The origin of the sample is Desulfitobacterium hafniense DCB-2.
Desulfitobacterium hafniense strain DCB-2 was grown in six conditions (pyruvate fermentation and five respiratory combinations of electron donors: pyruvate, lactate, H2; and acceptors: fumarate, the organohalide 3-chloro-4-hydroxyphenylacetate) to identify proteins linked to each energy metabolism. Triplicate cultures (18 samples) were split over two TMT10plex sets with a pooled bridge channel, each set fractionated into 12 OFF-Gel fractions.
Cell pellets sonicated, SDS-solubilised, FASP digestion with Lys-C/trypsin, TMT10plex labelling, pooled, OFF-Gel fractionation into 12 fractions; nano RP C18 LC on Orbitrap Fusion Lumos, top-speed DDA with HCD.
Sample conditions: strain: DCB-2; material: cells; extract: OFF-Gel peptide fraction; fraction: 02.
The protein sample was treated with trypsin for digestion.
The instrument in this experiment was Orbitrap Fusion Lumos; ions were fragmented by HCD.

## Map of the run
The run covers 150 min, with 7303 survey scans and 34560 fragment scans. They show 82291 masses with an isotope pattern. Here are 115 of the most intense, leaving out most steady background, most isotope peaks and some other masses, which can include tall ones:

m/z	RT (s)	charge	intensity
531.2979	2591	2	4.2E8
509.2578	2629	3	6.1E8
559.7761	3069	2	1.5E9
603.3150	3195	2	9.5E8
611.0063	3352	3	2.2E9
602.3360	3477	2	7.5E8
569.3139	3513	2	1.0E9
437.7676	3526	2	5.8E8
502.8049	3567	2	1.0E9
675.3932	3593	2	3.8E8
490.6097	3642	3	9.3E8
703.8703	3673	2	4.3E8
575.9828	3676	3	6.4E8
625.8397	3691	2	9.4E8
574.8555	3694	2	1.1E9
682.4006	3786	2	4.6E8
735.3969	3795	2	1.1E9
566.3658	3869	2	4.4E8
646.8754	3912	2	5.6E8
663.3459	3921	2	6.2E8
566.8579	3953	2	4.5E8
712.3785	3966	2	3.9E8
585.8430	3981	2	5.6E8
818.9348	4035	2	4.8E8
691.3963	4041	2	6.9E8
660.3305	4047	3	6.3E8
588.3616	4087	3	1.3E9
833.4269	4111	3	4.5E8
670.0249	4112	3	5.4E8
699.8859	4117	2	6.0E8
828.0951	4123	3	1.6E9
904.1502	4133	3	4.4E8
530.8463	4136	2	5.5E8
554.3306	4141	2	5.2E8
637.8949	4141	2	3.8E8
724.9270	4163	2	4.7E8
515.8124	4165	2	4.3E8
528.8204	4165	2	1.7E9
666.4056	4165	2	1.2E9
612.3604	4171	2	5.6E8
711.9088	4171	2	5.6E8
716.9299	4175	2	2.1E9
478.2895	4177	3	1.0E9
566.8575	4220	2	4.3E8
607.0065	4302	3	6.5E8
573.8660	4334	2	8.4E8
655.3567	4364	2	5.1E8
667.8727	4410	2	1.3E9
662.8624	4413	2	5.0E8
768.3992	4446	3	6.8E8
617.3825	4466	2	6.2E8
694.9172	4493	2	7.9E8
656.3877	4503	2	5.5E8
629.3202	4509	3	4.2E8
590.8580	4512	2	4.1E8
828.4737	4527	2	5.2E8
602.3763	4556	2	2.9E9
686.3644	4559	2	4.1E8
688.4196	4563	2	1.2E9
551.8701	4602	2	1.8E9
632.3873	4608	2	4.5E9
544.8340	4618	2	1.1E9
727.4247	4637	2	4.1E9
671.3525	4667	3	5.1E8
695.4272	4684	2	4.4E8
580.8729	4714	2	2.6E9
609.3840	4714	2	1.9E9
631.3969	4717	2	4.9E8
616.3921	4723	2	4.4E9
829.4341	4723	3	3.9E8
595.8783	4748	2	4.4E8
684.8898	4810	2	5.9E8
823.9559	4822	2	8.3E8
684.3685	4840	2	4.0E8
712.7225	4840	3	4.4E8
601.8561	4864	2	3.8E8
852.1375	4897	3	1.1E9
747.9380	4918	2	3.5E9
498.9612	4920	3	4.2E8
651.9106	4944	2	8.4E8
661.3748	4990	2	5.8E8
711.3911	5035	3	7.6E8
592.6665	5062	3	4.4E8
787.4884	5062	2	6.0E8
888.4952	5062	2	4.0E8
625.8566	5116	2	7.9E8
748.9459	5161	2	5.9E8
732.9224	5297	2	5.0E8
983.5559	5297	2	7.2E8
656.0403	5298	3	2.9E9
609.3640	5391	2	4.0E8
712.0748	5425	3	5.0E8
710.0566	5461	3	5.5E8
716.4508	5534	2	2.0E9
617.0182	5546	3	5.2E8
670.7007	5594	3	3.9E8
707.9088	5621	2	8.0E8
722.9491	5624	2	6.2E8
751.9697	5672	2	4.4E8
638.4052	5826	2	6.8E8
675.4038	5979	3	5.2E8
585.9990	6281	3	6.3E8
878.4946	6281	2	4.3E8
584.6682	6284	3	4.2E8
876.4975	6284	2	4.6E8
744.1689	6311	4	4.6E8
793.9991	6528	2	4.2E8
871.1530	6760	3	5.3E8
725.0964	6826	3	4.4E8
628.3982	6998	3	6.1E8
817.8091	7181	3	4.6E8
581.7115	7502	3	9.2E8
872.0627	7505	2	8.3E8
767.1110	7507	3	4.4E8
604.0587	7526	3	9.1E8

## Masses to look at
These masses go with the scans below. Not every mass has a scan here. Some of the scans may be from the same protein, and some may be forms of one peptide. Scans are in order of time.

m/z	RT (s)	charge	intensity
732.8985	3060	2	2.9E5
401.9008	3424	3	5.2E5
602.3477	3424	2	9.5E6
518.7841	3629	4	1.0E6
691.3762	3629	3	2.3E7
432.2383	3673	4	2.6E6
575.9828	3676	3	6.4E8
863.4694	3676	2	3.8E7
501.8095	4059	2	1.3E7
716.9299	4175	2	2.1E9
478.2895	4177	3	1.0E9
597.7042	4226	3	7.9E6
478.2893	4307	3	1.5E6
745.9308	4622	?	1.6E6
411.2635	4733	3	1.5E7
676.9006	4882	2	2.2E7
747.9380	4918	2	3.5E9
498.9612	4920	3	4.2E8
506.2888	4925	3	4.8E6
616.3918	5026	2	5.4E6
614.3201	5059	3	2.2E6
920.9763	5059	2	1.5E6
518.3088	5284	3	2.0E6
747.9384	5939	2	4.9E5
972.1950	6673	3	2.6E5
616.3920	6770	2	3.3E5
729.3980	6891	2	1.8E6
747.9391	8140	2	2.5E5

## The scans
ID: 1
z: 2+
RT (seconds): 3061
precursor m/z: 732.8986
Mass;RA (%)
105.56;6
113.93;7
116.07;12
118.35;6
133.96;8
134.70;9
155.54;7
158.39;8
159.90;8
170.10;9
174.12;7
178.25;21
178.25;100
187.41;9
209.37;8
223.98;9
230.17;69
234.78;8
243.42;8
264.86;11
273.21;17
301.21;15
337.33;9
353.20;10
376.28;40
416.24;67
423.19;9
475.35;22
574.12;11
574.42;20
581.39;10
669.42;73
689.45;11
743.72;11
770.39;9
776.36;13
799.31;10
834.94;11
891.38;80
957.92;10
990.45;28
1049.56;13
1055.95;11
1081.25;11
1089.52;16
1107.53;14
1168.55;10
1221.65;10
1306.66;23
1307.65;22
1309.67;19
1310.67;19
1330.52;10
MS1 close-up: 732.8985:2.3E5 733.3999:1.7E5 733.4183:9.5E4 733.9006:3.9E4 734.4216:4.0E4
Labelled peaks:
ion	m/z
y_1 +K[TMT6plex]	376.28
y_2 +V	475.35
y_3 +V	574.42
y_4 +D	689.45
y_7 +MND	1049.56
b_1 +[TMT6plex]-A	301.21
b_2 +D	416.24
b_5 +MND	776.36
b_6 +D	891.38
b_7 +V	990.45
b_8 +V	1089.52
a_1	273.21
tag ion	230.17
Peptide call: [TMT6plex]-ADMNDDVVK[TMT6plex] [very strong, 99%]
From: Putative cell wall binding repeat 2-containing protein (Dhaf_4483, B8FWI6)

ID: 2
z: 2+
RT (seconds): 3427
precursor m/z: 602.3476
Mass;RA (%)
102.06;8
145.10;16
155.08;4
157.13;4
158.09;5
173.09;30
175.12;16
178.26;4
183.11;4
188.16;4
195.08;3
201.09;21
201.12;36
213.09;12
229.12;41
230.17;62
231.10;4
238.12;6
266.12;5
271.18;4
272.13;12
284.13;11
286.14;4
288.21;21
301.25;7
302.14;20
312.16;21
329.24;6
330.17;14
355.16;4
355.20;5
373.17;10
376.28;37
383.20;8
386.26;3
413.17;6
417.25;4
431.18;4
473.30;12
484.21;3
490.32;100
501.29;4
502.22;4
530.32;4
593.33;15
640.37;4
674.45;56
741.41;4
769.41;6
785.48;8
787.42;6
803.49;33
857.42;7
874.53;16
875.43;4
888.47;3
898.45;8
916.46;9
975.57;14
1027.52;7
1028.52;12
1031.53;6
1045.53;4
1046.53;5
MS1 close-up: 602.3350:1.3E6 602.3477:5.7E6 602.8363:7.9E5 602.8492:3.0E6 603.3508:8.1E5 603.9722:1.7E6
Labelled peaks:
ion	m/z
y_1 +K[TMT6plex]	376.28
y_2 +N	490.32
y_4 +AI	674.45
y_5 +E	803.49
y_6 +A	874.53
y_7 +T	975.57
b_2 +VE	229.12
b_3 +T	330.17
y_2-17	473.30
y_5-18	785.48
b_3-18	312.16
b_4-18	383.20
a_2	201.12
internal TA-28	145.10
internal TA-18	155.08
internal TA	173.09
internal AE	201.09
internal ET-18	213.09
internal ET	231.10
internal AEA	272.13
internal ETA-18	284.13
internal ETA	302.14
internal TAEA	373.17
internal ETAE	431.18
Imm-E	102.06
tag ion	230.17
Peptide call: VETAEAINK[TMT6plex] [very strong, 99%]
From: Putative cell wall binding repeat 2-containing protein (Dhaf_4483, B8FWI6)

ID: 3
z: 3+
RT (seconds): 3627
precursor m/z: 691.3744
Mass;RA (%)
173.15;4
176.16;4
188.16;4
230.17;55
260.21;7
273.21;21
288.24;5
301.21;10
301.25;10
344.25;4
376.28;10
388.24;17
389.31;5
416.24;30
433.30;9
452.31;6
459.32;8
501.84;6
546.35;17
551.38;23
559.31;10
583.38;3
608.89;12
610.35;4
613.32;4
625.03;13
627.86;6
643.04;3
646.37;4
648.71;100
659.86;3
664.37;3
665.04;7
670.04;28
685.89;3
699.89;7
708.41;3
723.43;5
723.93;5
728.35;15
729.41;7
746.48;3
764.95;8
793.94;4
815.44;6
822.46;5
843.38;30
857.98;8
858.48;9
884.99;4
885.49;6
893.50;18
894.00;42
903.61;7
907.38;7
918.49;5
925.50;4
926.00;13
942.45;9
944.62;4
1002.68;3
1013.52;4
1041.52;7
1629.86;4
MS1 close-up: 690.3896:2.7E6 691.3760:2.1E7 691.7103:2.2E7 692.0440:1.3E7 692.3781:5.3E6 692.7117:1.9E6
Against scan 1, this peptide measures about 607.32 Da heavier. Shared peaks include scan 1's b_1, b_2 and y_1.
Labelled peaks:
ion	m/z
y_1 +K[TMT6plex]	376.28
y_3 +SM[Oxidation]	610.35
y_6^2+ +VVK[TMT6plex]	583.38
b_1 +[TMT6plex]-A	301.21
b_2 +D	416.24
b_6	907.38
y_2-64	459.32
y_3-64	546.35
y_4-64	903.61
y_5-64	1002.68
y_6-64^2+	551.38
b_4-64	613.32
b_5-64	728.35
b_6-64	843.38
b_7-64	942.45
b_8-64	1041.52
a_1	273.21
a_2	388.24
precursor-64^3+	670.04
tag ion	230.17
Peptide call: [TMT6plex]-ADM[Oxidation]NDDVVK[TMT6plex]SM[Oxidation]K[TMT6plex] [strong, 90%]
From: Putative cell wall binding repeat 2-containing protein (Dhaf_4483, B8FWI6)

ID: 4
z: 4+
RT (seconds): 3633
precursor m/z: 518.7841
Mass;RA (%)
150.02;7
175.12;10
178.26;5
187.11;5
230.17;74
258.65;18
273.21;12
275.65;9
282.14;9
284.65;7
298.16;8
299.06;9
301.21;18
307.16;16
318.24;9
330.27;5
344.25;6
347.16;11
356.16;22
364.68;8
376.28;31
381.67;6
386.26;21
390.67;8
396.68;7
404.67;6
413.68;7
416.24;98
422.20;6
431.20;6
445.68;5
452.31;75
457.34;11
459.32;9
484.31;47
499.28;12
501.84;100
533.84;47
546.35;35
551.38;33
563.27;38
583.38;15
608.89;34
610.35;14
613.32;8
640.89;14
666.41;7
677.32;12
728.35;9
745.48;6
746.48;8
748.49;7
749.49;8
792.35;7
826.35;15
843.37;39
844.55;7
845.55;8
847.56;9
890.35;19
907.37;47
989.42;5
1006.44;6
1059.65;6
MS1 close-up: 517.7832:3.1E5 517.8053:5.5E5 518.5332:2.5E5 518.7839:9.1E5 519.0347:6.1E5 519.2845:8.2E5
The same neutral mass as scan 3, in a different charge state and at about the same time. Shared peaks include scan 3's b_1, b_2, b_6, y_1, y_3 and y_6^2+.
Labelled peaks:
ion	m/z
y_1 +K[TMT6plex]	376.28
y_3 +SM[Oxidation]	610.35
y_4^2+ +K[TMT6plex]	484.31
y_5^2+ +V	533.84
y_6^2+ +V	583.38
y_7^2+ +D	640.89
b_1 +[TMT6plex]-A	301.21
b_2 +D	416.24
b_3 +M[Oxidation]	563.27
b_4 +N	677.32
b_5 +D	792.35
b_6 +D	907.37
b_7 +V	1006.44
y_2-64	459.32
y_3-64	546.35
y_4-64^2+	452.31
y_5-64^2+	501.84
y_6-64^2+	551.38
y_7-64^2+	608.89
b_3-64	499.28
b_4-64	613.32
b_5-64	728.35
b_6-64	843.37
b_6-17	890.35
b_7-17	989.42
a_1	273.21
tag ion	230.17
Peptide call: [TMT6plex]-ADM[Oxidation]NDDVVK[TMT6plex]SM[Oxidation]K[TMT6plex] [very strong, 99%]
From: Putative cell wall binding repeat 2-containing protein (Dhaf_4483, B8FWI6)

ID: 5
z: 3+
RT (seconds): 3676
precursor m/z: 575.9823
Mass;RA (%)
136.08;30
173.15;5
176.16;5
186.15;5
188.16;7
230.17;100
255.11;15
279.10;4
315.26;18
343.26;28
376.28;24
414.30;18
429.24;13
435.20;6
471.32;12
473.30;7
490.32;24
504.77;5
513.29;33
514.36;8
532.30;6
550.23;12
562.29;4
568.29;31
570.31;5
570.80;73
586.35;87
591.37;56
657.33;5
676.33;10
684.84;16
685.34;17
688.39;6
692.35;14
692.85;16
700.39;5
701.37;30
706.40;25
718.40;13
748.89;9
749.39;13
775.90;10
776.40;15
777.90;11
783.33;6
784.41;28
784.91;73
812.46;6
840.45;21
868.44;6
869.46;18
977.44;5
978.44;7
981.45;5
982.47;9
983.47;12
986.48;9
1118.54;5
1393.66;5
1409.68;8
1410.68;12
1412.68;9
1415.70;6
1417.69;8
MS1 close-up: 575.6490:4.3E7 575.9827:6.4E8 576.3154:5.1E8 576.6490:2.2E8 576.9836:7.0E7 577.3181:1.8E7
Labelled peaks:
ion	m/z
y_1 +K[TMT6plex]	376.28
y_2 +N	490.32
y_3 +T	591.37
y_4 +D	706.40
y_5 +Y	869.46
y_6^2+ +R	513.29
y_7^2+ +D	570.80
y_10^2+ +AGD	692.35
b_1 +[TMT6plex]-L	343.26
b_2 +A	414.30
b_3 +G	471.32
b_4 +D	586.35
b_5 +D	701.37
b_6^2+ +R	429.24
b_8^2+ +YD	568.29
y_2-17	473.30
y_4-18	688.39
y_6-17^2+	504.77
y_7-17^2+	562.29
b_6-17	840.45
b_8-17	1118.54
a_1	315.26
precursor-17^3+	570.31
internal YD	279.10
internal DRY	435.20
internal DDRY	550.23
Imm-Y	136.08
tag ion	230.17
y_10^2+ iso1	692.85
Peptide call: [TMT6plex]-LAGDDRYDTNK[TMT6plex] [very strong, 99%]
From: Putative cell wall binding repeat 2-containing protein (Dhaf_4483, B8FWI6)

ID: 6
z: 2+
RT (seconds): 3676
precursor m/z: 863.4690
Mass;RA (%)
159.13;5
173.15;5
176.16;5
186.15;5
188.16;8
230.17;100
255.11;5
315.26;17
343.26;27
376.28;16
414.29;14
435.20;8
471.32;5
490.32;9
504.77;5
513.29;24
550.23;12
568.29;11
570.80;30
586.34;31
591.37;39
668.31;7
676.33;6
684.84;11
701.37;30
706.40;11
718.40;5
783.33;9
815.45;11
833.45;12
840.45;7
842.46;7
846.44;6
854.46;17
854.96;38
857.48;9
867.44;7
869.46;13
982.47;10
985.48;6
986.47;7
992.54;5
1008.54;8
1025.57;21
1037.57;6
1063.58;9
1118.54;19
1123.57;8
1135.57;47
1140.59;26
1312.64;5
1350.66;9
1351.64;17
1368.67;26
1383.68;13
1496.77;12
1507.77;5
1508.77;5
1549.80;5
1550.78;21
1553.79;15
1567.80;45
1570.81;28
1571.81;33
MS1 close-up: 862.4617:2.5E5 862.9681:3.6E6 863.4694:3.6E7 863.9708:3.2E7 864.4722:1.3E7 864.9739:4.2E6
Same neutral mass as scan 5, at another charge and at about the same time. Recurring here: scan 5's b_8^2+, y_1, y_2, y_3, y_4, y_5, y_6^2+ and y_7^2+.
Labelled peaks:
ion	m/z
y_1 +K[TMT6plex]	376.28
y_2 +N	490.32
y_3 +T	591.37
y_4 +D	706.40
y_5 +Y	869.46
y_6 +R	1025.57
y_6^2+	513.29
y_7 +D	1140.59
y_7^2+	570.80
y_9 +GD	1312.64
y_10 +A	1383.68
b_1 +[TMT6plex]-L	343.26
b_2 +A	414.29
b_3 +G	471.32
b_4 +D	586.34
b_5 +D	701.37
b_6 +R	857.48
b_8 +YD	1135.57
b_8^2+	568.29
b_10 +TN	1350.66
y_6-17	1008.54
y_6-17^2+	504.77
y_7-17	1123.57
b_6-17	840.45
b_8-17	1118.54
a_1	315.26
precursor-18^2+	854.46
precursor-17^2+	854.96
internal DRY	435.20
internal DDRY	550.23
tag ion	230.17
Peptide call: [TMT6plex]-LAGDDRYDTNK[TMT6plex] [very strong, 99%]
From: Putative cell wall binding repeat 2-containing protein (Dhaf_4483, B8FWI6)

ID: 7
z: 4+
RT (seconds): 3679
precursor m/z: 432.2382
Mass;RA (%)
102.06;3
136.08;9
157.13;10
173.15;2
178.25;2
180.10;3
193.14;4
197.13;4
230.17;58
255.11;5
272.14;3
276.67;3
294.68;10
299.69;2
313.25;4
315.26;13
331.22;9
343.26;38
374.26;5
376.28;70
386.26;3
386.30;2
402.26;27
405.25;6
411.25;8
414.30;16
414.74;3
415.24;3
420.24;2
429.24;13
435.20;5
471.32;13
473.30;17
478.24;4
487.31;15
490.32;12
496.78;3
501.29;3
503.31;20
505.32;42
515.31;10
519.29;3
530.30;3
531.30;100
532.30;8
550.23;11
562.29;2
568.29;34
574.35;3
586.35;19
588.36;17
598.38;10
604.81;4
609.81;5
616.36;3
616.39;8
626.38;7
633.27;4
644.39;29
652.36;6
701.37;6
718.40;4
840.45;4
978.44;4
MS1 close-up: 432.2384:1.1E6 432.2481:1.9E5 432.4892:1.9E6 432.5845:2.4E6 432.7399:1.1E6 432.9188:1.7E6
Same neutral mass as scan 6, at another charge and at about the same time. Recurring here: scan 6's b_1, b_2, b_3, b_4, b_5, b_8^2+, y_1 and y_2.
Labelled peaks:
ion	m/z
y_1 +K[TMT6plex]	376.28
y_2 +N	490.32
b_1 +[TMT6plex]-L	343.26
b_2 +A	414.30
b_3 +G	471.32
b_4 +D	586.35
b_5 +D	701.37
b_6^2+ +R	429.24
b_8^2+ +YD	568.29
y_2-17	473.30
y_3-17	574.35
y_7-17^2+	562.29
b_6-17	840.45
b_6-18^2+	420.24
b_9-18^2+	609.81
a_1	315.26
a_2	386.30
internal DRY	435.20
internal DDRY	550.23
Imm-Y	136.08
tag ion	230.17
Peptide call: [TMT6plex]-LAGDDRYDTNK[TMT6plex] [very strong, 99%]
From: Putative cell wall binding repeat 2-containing protein (Dhaf_4483, B8FWI6)

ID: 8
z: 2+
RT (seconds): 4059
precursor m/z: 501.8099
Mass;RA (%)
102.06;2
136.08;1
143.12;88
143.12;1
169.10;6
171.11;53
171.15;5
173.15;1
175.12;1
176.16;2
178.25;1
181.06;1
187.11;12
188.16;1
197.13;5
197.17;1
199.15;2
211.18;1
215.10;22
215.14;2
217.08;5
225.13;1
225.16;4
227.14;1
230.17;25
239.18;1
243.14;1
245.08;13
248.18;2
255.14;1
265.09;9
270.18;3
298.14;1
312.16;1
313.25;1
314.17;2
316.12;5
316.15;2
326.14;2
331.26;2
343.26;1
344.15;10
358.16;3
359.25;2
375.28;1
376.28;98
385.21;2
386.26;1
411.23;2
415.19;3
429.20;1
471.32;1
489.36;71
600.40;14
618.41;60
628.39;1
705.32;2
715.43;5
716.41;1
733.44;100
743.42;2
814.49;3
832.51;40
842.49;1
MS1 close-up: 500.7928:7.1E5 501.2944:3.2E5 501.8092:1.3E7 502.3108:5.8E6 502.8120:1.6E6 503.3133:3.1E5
Labelled peaks:
ion	m/z
y_1 +K[TMT6plex]	376.28
y_2 +L	489.36
y_3 +E	618.41
y_4 +D	733.44
y_5 +V	832.51
b_2 +AV	171.11
b_3 +V	270.18
b_4 +D	385.21
y_1-17	359.25
y_3-18	600.40
y_4-18	715.43
y_4-17	716.41
y_5-18	814.49
a_2	143.12
internal VV-28	171.15
internal VD-28	187.11
internal VV	199.15
internal VD	215.10
internal EL-28	215.14
internal DE-28	217.08
internal EL-18	225.13
internal EL	243.14
internal DE	245.08
internal VVD	314.17
internal VDE-18	326.14
internal VDE	344.15
internal DEL	358.16
Imm-E	102.06
tag ion	230.17
Peptide call: AVVDELK[TMT6plex] [very strong, 98%]
From: Putative cell wall binding repeat 2-containing protein (Dhaf_4483, B8FWI6)

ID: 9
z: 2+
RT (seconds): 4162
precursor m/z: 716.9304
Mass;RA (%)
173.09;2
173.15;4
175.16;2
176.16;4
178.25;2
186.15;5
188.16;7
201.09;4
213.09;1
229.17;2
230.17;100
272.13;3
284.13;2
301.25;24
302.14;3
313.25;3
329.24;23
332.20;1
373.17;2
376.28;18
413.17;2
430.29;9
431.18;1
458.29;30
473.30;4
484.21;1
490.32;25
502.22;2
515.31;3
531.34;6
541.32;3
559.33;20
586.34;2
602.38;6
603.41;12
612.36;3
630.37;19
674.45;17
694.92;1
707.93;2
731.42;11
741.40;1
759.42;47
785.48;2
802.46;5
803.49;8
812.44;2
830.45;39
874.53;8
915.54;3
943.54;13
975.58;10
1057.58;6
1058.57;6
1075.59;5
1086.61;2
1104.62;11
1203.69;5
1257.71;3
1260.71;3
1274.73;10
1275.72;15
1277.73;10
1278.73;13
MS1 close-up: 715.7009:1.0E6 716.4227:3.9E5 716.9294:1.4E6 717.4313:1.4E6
Against scan 2, this peptide measures about 229.17 Da heavier. The peaks in common include scan 2's y_1, y_2, y_4, y_5, y_6 and y_7. Moved by the same mass: that scan's b_2 to 458.29, b_3 to 559.33.
Labelled peaks:
ion	m/z
y_1 +K[TMT6plex]	376.28
y_2 +N	490.32
y_3 +I	603.41
y_4 +A	674.45
y_5 +E	803.49
y_6 +A	874.53
y_7 +T	975.58
y_8 +E	1104.62
b_1 +[TMT6plex]-V	329.24
b_2 +E	458.29
b_3 +T	559.33
b_4 +A	630.37
b_5 +E	759.42
b_6 +A	830.45
b_7 +I	943.54
b_8 +N	1057.58
y_2-17	473.30
y_5-18	785.48
y_8-18	1086.61
b_3-18	541.32
b_4-18	612.36
b_5-18	741.40
b_6-18	812.44
a_1	301.25
a_2	430.29
a_3	531.34
a_4	602.38
a_5	731.42
a_6	802.46
a_7	915.54
precursor-18^2+	707.93
internal TA	173.09
internal AE	201.09
internal AEA	272.13
internal ETA-18	284.13
internal ETA	302.14
internal TAEA	373.17
internal ETAE	431.18
tag ion	230.17
Peptide call: [TMT6plex]-VETAEAINK[TMT6plex] [very strong, 99%]
From: Putative cell wall binding repeat 2-containing protein (Dhaf_4483, B8FWI6)

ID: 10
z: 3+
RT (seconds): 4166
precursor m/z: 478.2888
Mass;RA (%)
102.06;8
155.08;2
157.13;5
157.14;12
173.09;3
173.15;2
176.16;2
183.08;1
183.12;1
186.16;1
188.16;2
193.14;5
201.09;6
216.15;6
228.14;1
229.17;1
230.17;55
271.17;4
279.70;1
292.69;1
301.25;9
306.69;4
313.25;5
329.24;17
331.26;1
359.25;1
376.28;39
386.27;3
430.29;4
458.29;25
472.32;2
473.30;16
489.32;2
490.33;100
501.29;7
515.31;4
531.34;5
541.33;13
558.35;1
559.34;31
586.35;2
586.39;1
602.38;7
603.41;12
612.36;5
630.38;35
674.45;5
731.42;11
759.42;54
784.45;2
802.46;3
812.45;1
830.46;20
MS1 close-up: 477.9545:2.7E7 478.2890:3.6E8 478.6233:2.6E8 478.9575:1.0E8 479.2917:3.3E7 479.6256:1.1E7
Same neutral mass as scan 9, at another charge and at about the same time. Recurring here: that scan's b_3, b_4, b_5, b_6, y_1, y_2, y_3 and y_4.
Labelled peaks:
ion	m/z
y_1 +K[TMT6plex]	376.28
y_2 +N	490.33
y_3 +I	603.41
y_4 +A	674.45
b_1 +[TMT6plex]-V	329.24
b_2 +E	458.29
b_3 +T	559.34
b_4 +A	630.38
b_5 +E	759.42
b_6 +A	830.46
y_1-17	359.25
y_2-18	472.32
y_2-17	473.30
y_3-17	586.39
b_3-18	541.33
b_4-18	612.36
b_6-18	812.45
a_1	301.25
a_2	430.29
a_3	531.34
a_4	602.38
a_5	731.42
a_6	802.46
internal TA-18	155.08
internal TA	173.09
internal AE-18	183.08
internal AE	201.09
internal IN	228.14
Imm-E	102.06
tag ion	230.17
Peptide call: [TMT6plex]-VETAEAINK[TMT6plex] [very strong, 99%]
From: Putative cell wall binding repeat 2-containing protein (Dhaf_4483, B8FWI6)

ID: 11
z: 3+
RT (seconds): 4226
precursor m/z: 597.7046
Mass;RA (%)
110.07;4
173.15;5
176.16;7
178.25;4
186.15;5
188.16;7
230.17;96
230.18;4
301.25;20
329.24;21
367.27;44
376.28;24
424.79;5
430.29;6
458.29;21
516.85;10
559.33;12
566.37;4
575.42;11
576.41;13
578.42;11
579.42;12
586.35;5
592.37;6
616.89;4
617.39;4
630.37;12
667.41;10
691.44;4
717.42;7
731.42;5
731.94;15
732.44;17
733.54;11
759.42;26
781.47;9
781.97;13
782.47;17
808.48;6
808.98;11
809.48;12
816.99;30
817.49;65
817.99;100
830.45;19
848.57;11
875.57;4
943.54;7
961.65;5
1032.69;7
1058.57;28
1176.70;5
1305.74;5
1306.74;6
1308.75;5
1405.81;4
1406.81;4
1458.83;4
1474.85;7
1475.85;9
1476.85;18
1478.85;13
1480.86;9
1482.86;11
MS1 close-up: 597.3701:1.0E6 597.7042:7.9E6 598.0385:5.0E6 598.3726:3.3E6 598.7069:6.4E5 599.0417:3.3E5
Relative to scan 9, the neutral mass is about 358.25 Da heavier. Shared peaks include that scan's b_1, b_2, b_3, b_4, b_5, b_6, b_7 and y_1. Moved by the same mass: scan 9's y_2 to 848.57 (y_3 here), y_3 to 961.65 (y_4 here), y_4 to 1032.69 (y_5 here).
Labelled peaks:
ion	m/z
y_1 +K[TMT6plex]	376.28
y_2 +K[TMT6plex]	733.54
y_2^2+	367.27
y_3 +N[Deamidated]	848.57
y_3^2+	424.79
y_4 +I	961.65
y_5 +A	1032.69
y_5^2+	516.85
y_7^2+ +AE	616.89
y_8^2+ +T	667.41
y_9^2+ +E	731.94
b_1 +[TMT6plex]-V	329.24
b_2 +E	458.29
b_3 +T	559.33
b_4 +A	630.37
b_5 +E	759.42
b_6 +A	830.45
b_7 +I	943.54
b_8 +N[Deamidated]	1058.57
a_1	301.25
a_2	430.29
a_5	731.42
tag ion	230.17
y_7^2+ iso1	617.39
y_9^2+ iso1	732.44
Peptide call: [TMT6plex]-VETAEAIN[Deamidated]K[TMT6plex]K[TMT6plex] [very strong, 99%]
From: Putative cell wall binding repeat 2-containing protein (Dhaf_4483, B8FWI6)

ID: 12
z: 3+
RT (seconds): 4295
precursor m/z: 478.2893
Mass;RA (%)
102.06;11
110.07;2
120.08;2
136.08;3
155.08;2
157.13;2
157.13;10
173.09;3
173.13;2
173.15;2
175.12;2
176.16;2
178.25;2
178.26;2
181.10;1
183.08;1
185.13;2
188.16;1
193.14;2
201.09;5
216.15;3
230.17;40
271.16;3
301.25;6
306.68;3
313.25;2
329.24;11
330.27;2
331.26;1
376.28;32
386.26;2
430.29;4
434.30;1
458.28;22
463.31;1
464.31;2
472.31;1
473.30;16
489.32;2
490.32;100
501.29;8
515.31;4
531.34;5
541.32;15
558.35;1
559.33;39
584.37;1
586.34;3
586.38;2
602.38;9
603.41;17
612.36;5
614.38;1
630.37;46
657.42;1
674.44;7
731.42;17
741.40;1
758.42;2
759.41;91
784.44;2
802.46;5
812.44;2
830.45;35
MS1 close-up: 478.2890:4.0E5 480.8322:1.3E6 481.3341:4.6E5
Same neutral mass as scan 9, in a different charge state, but 2 min later. Recurring here: that scan's b_3, b_4, b_5, b_6, y_1, y_2, y_3 and y_4.
Labelled peaks:
ion	m/z
y_1 +K[TMT6plex]	376.28
y_2 +N	490.32
y_3 +I	603.41
y_4 +A	674.44
b_1 +[TMT6plex]-V	329.24
b_2 +E	458.28
b_3 +T	559.33
b_4 +A	630.37
b_5 +E	759.41
b_6 +A	830.45
y_2-18	472.31
y_2-17	473.30
y_3-17	586.38
y_4-17	657.42
b_3-18	541.32
b_4-18	612.36
b_5-18	741.40
b_6-18	812.44
a_1	301.25
a_2	430.29
a_3	531.34
a_4	602.38
a_5	731.42
a_6	802.46
internal TA-18	155.08
internal AI-28	157.13
internal TA	173.09
internal AE-18	183.08
internal AI	185.13
internal AE	201.09
Imm-E	102.06
tag ion	230.17
Peptide call: [TMT6plex]-VETAEAINK[TMT6plex] [very strong, 99%]
From: Putative cell wall binding repeat 2-containing protein (Dhaf_4483, B8FWI6)

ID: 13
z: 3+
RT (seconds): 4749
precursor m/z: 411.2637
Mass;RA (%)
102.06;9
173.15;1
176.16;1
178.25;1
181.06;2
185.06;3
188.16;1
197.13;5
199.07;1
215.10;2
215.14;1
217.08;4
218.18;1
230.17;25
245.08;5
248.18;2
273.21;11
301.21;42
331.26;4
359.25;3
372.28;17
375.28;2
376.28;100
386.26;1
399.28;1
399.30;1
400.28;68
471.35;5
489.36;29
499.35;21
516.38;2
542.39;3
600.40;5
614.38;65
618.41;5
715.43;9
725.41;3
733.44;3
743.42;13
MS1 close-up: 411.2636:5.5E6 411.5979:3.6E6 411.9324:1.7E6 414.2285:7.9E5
Against scan 8, this peptide measures about 229.16 Da heavier. Shared peaks include scan 8's y_1, y_2, y_3 and y_4. Shifted by that mass: that scan's b_2 to 400.28, b_3 to 499.35, b_4 to 614.38.
Labelled peaks:
ion	m/z
y_1 +K[TMT6plex]	376.28
y_2 +L	489.36
y_3 +E	618.41
y_4 +D	733.44
b_1 +[TMT6plex]-A	301.21
b_2 +V	400.28
b_3 +V	499.35
b_4 +D	614.38
b_5 +E	743.42
y_1-17	359.25
y_3-18	600.40
y_4-18	715.43
b_5-18	725.41
a_1	273.21
a_2	372.28
a_3	471.35
internal VD	215.10
internal DE-28	217.08
internal DE	245.08
Imm-E	102.06
tag ion	230.17
Peptide call: [TMT6plex]-AVVDELK[TMT6plex] [very strong, 99%]
From: Putative cell wall binding repeat 2-containing protein (Dhaf_4483, B8FWI6)

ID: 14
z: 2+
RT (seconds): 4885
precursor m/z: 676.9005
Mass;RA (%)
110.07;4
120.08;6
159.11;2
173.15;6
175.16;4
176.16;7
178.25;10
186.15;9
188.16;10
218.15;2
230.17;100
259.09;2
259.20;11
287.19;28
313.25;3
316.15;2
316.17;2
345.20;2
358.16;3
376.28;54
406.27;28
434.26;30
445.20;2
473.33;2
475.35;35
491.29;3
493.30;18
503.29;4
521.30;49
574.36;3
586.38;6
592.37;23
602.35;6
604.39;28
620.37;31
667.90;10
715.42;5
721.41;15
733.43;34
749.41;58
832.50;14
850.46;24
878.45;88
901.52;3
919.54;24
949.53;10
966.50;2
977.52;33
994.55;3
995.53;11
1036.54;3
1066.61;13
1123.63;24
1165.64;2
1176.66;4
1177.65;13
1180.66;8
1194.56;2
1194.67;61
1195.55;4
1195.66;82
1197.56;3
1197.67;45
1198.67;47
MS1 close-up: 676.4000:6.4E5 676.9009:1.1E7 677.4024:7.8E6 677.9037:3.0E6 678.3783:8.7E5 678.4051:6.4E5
Labelled peaks:
ion	m/z
y_1 +K[TMT6plex]	376.28
y_2 +V	475.35
y_3 +E	604.39
y_4 +E	733.43
y_5 +V	832.50
y_6 +S	919.54
y_7 +F	1066.61
b_1 +[TMT6plex]-G	287.19
b_2 +F	434.26
b_3 +S	521.30
b_4 +V	620.37
b_5 +E	749.41
b_6 +E	878.45
b_7 +V	977.52
y_3-18	586.38
y_4-18	715.42
y_6-18	901.52
b_3-18	503.29
b_4-18	602.35
a_1	259.20
a_2	406.27
a_3	493.30
a_4	592.37
a_5	721.41
a_6	850.46
a_7	949.53
precursor-18^2+	667.90
internal EE	259.09
internal SVE	316.15
internal VEE	358.16
internal SVEE	445.20
Imm-F	120.08
tag ion	230.17
Peptide call: [TMT6plex]-GFSVEEVK[TMT6plex] [very strong, 99%]
From: Putative cell wall binding repeat 2-containing protein (Dhaf_4483, B8FWI6)

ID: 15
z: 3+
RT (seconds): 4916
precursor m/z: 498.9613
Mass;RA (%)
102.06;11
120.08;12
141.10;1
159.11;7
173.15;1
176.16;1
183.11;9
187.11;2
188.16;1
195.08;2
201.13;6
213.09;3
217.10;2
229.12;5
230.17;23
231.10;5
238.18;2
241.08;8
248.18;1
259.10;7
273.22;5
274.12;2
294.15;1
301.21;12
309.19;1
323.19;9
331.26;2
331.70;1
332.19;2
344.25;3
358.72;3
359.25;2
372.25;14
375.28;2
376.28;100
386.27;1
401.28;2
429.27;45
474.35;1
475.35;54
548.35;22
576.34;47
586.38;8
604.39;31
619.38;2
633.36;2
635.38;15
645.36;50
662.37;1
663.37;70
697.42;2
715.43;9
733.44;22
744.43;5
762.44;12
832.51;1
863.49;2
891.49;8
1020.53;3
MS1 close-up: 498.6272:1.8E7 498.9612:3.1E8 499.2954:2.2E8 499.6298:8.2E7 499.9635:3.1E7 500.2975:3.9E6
Compared with scan 14, this peptide measures about 142.08 Da heavier. Shared peaks include scan 14's y_1, y_2, y_3, y_4 and y_5. Shifted by that mass: scan 14's b_1 to 429.27 (b_3 here), b_2 to 576.34 (b_4 here), b_3 to 663.37 (b_5 here), b_4 to 762.44 (b_6 here), b_5 to 891.49 (b_7 here).
Labelled peaks:
ion	m/z
y_1 +K[TMT6plex]	376.28
y_2 +V	475.35
y_2^2+	238.18
y_3 +E	604.39
y_4 +E	733.44
y_5 +V	832.51
b_1 +[TMT6plex]-A	301.21
b_2 +A	372.25
b_3 +G	429.27
b_4 +F	576.34
b_5 +S	663.37
b_6 +V	762.44
b_7 +E	891.49
b_8 +E	1020.53
y_1-17	359.25
y_3-18	586.38
y_4-18	715.43
b_5-18	645.36
b_6-18	744.43
a_1	273.22
a_2	344.25
a_3	401.28
a_4	548.35
a_5	635.38
a_7	863.49
internal SV-28	159.11
internal SV	187.11
internal VE-28	201.13
internal VE	229.12
internal EE-28	231.10
internal EE-18	241.08
internal EE	259.10
Imm-E	102.06
Imm-F	120.08
tag ion	230.17
Peptide call: [TMT6plex]-AAGFSVEEVK[TMT6plex] [very strong, 99%]
From: Putative cell wall binding repeat 2-containing protein (Dhaf_4483, B8FWI6)

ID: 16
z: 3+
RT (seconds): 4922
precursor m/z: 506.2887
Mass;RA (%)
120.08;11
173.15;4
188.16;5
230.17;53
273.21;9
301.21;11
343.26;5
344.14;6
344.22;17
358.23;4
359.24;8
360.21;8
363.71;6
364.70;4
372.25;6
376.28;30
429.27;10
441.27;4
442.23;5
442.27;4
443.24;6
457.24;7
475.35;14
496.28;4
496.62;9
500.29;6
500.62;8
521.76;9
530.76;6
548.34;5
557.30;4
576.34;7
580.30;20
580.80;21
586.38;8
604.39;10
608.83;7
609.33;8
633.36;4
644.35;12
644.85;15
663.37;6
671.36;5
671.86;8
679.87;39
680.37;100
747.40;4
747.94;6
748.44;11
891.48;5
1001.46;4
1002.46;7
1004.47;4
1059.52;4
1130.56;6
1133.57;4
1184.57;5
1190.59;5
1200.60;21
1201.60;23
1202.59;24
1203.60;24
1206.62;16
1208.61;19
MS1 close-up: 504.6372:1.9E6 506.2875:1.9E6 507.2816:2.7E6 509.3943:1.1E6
Against scan 15, the neutral mass is about 21.98 Da heavier. Recurring here: that scan's b_1, b_2, b_3, b_4, b_5, y_1, y_2 and y_3.
Labelled peaks:
ion	m/z
y_1 +K[TMT6plex]	376.28
y_2 +V	475.35
y_3 +E	604.39
y_9^2+	608.83
b_1 +[TMT6plex]-A	301.21
b_2 +A	372.25
b_3 +G	429.27
b_4 +F	576.34
b_5 +S	663.37
y_3-18	586.38
a_1	273.21
a_4	548.34
precursor-18^3+	500.29
precursor-17^3+	500.62
Imm-F	120.08
tag ion	230.17
y_9^2+ iso1	609.33
Peptide call: [TMT6plex]-AAGFSVEEVK[TMT6plex] + a sodium ion in place of a proton (+21.982 Da) (site open) [strong, 90%]
From: Putative cell wall binding repeat 2-containing protein (Dhaf_4483, B8FWI6)

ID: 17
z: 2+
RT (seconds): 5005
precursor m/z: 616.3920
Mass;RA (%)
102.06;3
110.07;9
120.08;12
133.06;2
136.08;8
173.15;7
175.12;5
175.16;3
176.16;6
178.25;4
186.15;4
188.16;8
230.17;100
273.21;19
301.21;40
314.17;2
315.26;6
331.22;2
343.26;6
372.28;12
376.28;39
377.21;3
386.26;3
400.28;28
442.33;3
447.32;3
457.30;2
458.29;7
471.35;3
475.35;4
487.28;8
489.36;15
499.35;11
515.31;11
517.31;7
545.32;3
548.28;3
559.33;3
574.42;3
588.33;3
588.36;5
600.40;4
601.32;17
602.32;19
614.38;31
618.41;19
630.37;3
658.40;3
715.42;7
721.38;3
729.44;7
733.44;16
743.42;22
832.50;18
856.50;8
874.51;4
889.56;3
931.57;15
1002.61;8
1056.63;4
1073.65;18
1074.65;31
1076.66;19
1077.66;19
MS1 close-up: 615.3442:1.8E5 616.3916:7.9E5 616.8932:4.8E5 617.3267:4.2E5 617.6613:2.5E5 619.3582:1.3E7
Same neutral mass as scan 13, at another charge, but 4 min later. The peaks in common include that scan's b_2, b_3, b_4, b_5, y_1, y_2, y_3 and y_4.
Labelled peaks:
ion	m/z
y_1 +K[TMT6plex]	376.28
y_2 +L	489.36
y_3 +E	618.41
y_4 +D	733.44
y_5 +V	832.50
y_6 +V	931.57
b_1 +[TMT6plex]-A	301.21
b_2 +V	400.28
b_3 +V	499.35
b_4 +D	614.38
b_5 +E	743.42
b_6 +L	856.50
y_3-18	600.40
y_4-18	715.42
a_1	273.21
a_2	372.28
a_3	471.35
internal VVD	314.17
Imm-E	102.06
tag ion	230.17
Peptide call: [TMT6plex]-AVVDELK[TMT6plex] [very strong, 99%]
From: Putative cell wall binding repeat 2-containing protein (Dhaf_4483, B8FWI6)
Another precursor seems to contribute: [TMT6plex]-IDTVVVK[TMT6plex] (2+, m/z 616.41): b_2 458.29, y_2 475.35, b_3 559.33, y_3 574.42, b_4 658.40, y_6 889.56

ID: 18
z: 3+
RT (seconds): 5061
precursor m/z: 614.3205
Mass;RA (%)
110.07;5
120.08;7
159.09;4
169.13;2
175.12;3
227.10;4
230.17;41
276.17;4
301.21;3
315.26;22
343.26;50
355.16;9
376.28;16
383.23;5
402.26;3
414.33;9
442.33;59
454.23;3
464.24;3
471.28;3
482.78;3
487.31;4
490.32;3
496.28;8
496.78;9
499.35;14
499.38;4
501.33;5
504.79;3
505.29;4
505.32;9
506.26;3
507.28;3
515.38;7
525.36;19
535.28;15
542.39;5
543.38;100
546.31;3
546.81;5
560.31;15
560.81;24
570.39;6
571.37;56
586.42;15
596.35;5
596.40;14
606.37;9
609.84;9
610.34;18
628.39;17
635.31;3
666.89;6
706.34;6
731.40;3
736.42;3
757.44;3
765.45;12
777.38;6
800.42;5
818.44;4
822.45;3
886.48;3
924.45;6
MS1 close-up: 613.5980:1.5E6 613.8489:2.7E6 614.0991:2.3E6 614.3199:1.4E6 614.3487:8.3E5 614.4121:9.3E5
Labelled peaks:
ion	m/z
y_1 +R	175.12
y_2 +T	276.17
y_4 +TE	506.26
y_5 +E	635.31
y_6 +A	706.34
y_7 +A	777.38
y_8 +F	924.45
b_2 +[TMT6plex]-SM[Oxidation]	464.24
b_3 +A	535.28
b_5 +PV	731.40
b_6 +S	818.44
b_3-64	471.28
b_6-18	800.42
a_3	507.28
Imm-F	120.08
tag ion	230.17
Peptide call: [TMT6plex]-SM[Oxidation]APVSVFAAETETR [strong, 90%]
From: Putative cell wall binding repeat 2-containing protein (Dhaf_4483, B8FWI6)

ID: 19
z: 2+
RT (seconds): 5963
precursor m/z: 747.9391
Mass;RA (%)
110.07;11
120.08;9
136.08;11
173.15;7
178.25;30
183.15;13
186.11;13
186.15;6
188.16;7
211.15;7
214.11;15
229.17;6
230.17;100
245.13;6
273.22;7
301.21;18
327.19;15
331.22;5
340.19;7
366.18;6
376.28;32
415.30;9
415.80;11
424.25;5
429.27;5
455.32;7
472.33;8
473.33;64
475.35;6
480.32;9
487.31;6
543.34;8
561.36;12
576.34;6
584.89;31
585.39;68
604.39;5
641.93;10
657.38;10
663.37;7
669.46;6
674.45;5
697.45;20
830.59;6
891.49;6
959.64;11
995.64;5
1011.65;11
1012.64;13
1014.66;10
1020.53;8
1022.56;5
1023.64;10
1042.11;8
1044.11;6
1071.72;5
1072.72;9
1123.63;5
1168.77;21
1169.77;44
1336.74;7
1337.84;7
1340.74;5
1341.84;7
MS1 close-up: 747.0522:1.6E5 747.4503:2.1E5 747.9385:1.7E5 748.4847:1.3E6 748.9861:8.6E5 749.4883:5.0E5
The same neutral mass as scan 15, at another charge, but 17 min later. Shared peaks include scan 15's b_3, b_4, b_5, b_7, b_8, y_1, y_2 and y_3.
Labelled peaks:
ion	m/z
y_1 +K[TMT6plex]	376.28
y_2 +V	475.35
y_3 +E	604.39
y_8	1123.63
b_1 +[TMT6plex]-A	301.21
b_3 +AG	429.27
b_4 +F	576.34
b_5 +S	663.37
b_7 +VE	891.49
b_8 +E	1020.53
a_1	273.22
Imm-F	120.08
tag ion	230.17
Peptide call: [TMT6plex]-AAGFSVEEVK[TMT6plex] [strong, 90%]
From: Putative cell wall binding repeat 2-containing protein (Dhaf_4483, B8FWI6)

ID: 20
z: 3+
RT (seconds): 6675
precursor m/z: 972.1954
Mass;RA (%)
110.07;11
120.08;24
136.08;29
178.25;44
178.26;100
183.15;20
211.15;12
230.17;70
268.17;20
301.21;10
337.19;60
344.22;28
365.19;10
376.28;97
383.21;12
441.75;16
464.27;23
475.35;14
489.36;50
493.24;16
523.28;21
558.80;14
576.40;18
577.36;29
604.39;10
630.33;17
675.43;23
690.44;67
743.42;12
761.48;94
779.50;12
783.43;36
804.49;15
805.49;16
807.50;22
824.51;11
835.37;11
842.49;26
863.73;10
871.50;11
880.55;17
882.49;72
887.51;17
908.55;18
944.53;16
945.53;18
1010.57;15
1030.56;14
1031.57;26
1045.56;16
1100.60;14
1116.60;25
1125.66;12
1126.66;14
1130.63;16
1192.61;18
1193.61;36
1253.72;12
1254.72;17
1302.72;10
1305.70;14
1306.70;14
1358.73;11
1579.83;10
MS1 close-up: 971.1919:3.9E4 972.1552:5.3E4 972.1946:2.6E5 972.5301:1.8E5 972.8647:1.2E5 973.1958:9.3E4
Labelled peaks: no assignments
Peptide call: no peptide assigned

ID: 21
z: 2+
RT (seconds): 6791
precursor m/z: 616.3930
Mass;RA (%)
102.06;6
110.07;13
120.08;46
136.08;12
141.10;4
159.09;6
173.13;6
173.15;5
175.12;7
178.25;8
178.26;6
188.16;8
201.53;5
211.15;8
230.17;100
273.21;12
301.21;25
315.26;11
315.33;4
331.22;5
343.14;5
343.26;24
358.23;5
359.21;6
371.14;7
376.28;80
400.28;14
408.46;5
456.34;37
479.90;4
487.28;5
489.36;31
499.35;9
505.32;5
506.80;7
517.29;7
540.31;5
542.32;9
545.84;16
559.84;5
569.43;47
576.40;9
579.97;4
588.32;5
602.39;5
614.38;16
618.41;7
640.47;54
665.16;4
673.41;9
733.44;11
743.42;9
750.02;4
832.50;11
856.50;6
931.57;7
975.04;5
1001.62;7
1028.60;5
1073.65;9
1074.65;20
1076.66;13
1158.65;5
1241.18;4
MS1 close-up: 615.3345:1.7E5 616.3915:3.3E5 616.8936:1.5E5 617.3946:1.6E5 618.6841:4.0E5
The same precursor as scan 17, but 30 min later. Recurring here: scan 17's b_5, b_6, y_1, y_2, y_3, y_4, y_5 and y_6.
Labelled peaks:
ion	m/z
y_1 +K[TMT6plex]	376.28
y_2 +L	489.36
y_3 +E	618.41
y_4 +D	733.44
y_5 +V	832.50
y_6 +V	931.57
b_1 +[TMT6plex]-A	301.21
b_2 +V	400.28
b_3 +V	499.35
b_4 +D	614.38
b_5 +E	743.42
b_6 +L	856.50
a_1	273.21
Imm-E	102.06
tag ion	230.17
Peptide call: [TMT6plex]-AVVDELK[TMT6plex] [very strong, 99%]
From: Putative cell wall binding repeat 2-containing protein (Dhaf_4483, B8FWI6)

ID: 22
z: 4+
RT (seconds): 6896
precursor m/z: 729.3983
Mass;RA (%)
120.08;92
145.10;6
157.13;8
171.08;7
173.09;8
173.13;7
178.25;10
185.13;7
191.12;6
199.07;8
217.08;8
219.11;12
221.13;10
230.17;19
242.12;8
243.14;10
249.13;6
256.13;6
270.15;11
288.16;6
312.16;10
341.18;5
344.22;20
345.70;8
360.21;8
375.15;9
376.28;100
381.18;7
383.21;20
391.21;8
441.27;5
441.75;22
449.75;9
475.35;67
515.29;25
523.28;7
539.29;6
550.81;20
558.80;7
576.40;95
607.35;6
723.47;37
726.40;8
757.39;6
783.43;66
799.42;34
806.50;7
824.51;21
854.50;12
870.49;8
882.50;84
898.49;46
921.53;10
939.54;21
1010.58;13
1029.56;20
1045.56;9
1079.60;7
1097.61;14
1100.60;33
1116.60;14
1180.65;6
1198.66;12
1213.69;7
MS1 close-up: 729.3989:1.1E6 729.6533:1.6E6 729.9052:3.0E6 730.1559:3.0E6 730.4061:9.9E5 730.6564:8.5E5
Labelled peaks: no assignments
Peptide call: unknown

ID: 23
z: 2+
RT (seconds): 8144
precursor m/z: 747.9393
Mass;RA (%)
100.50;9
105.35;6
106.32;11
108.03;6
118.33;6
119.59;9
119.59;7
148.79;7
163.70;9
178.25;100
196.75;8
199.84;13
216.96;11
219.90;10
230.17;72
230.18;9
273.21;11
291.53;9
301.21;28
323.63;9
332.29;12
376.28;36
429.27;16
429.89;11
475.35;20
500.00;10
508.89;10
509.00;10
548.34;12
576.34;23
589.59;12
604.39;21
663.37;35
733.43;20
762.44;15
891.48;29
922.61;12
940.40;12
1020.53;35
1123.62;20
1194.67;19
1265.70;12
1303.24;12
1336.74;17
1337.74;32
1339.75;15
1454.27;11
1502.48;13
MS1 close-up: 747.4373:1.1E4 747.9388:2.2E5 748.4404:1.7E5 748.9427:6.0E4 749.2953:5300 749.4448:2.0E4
Same precursor as scan 19, but 36 min later. The peaks in common include that scan's b_4, b_5, b_7, b_8, y_1, y_2, y_3 and y_8.
Labelled peaks:
ion	m/z
y_1 +K[TMT6plex]	376.28
y_2 +V	475.35
y_3 +E	604.39
y_4 +E	733.43
y_8	1123.62
y_9 +A	1194.67
b_1 +[TMT6plex]-A	301.21
b_3 +AG	429.27
b_4 +F	576.34
b_5 +S	663.37
b_6 +V	762.44
b_7 +E	891.48
b_8 +E	1020.53
a_1	273.21
a_4	548.34
tag ion	230.17
Peptide call: [TMT6plex]-AAGFSVEEVK[TMT6plex] [very strong, 99%]
From: Putative cell wall binding repeat 2-containing protein (Dhaf_4483, B8FWI6)

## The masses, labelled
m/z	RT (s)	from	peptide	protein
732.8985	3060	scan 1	[TMT6plex]-ADMNDDVVK[TMT6plex]	Putative cell wall binding repeat 2-containing protein (B8FWI6)
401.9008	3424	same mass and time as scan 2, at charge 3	VETAEAINK[TMT6plex]	Putative cell wall binding repeat 2-containing protein (B8FWI6)
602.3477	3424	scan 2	VETAEAINK[TMT6plex]	Putative cell wall binding repeat 2-containing protein (B8FWI6)
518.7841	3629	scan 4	[TMT6plex]-ADM[Oxidation]NDDVVK[TMT6plex]SM[Oxidation]K[TMT6plex]	Putative cell wall binding repeat 2-containing protein (B8FWI6)
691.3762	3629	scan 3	[TMT6plex]-ADM[Oxidation]NDDVVK[TMT6plex]SM[Oxidation]K[TMT6plex]	Putative cell wall binding repeat 2-containing protein (B8FWI6)
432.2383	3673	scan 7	[TMT6plex]-LAGDDRYDTNK[TMT6plex]	Putative cell wall binding repeat 2-containing protein (B8FWI6)
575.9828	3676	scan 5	[TMT6plex]-LAGDDRYDTNK[TMT6plex]	Putative cell wall binding repeat 2-containing protein (B8FWI6)
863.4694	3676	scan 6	[TMT6plex]-LAGDDRYDTNK[TMT6plex]	Putative cell wall binding repeat 2-containing protein (B8FWI6)
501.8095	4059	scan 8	AVVDELK[TMT6plex]	Putative cell wall binding repeat 2-containing protein (B8FWI6)
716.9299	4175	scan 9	[TMT6plex]-VETAEAINK[TMT6plex]	Putative cell wall binding repeat 2-containing protein (B8FWI6)
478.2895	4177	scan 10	[TMT6plex]-VETAEAINK[TMT6plex]	Putative cell wall binding repeat 2-containing protein (B8FWI6)
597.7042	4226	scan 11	[TMT6plex]-VETAEAIN[Deamidated]K[TMT6plex]K[TMT6plex]	Putative cell wall binding repeat 2-containing protein (B8FWI6)
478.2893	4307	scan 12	[TMT6plex]-VETAEAINK[TMT6plex]	Putative cell wall binding repeat 2-containing protein (B8FWI6)
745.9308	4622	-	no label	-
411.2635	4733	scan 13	[TMT6plex]-AVVDELK[TMT6plex]	Putative cell wall binding repeat 2-containing protein (B8FWI6)
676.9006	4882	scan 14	[TMT6plex]-GFSVEEVK[TMT6plex]	Putative cell wall binding repeat 2-containing protein (B8FWI6)
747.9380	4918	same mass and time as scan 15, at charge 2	[TMT6plex]-AAGFSVEEVK[TMT6plex]	Putative cell wall binding repeat 2-containing protein (B8FWI6)
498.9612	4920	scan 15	[TMT6plex]-AAGFSVEEVK[TMT6plex]	Putative cell wall binding repeat 2-containing protein (B8FWI6)
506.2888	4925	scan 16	[TMT6plex]-AAGFSVEEVK[TMT6plex], carrying a sodium ion in place of a proton (+21.982 Da) at an undetermined site	Putative cell wall binding repeat 2-containing protein (B8FWI6)
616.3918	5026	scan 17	[TMT6plex]-AVVDELK[TMT6plex]	Putative cell wall binding repeat 2-containing protein (B8FWI6)
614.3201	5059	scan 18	[TMT6plex]-SM[Oxidation]APVSVFAAETETR	Putative cell wall binding repeat 2-containing protein (B8FWI6)
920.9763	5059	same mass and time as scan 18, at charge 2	[TMT6plex]-SM[Oxidation]APVSVFAAETETR	Putative cell wall binding repeat 2-containing protein (B8FWI6)
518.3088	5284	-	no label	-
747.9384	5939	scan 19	[TMT6plex]-AAGFSVEEVK[TMT6plex]	Putative cell wall binding repeat 2-containing protein (B8FWI6)
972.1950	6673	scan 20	no label	-
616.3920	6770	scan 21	[TMT6plex]-AVVDELK[TMT6plex]	Putative cell wall binding repeat 2-containing protein (B8FWI6)
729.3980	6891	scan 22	no label	-
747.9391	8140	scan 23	[TMT6plex]-AAGFSVEEVK[TMT6plex]	Putative cell wall binding repeat 2-containing protein (B8FWI6)

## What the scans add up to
- Scans 1, 2, 3, 4, 5, 6, 7, 8, 9, 10, 11, 12, 13, 14, 15, 16, 17, 18, 19, 21 and 23: 9 peptides of Putative cell wall binding repeat 2-containing protein (Dhaf_4483, B8FWI6). These scans cover residues 19-33, 90-101, 118-134, 139-148 and 214-224 of its 1135 residues.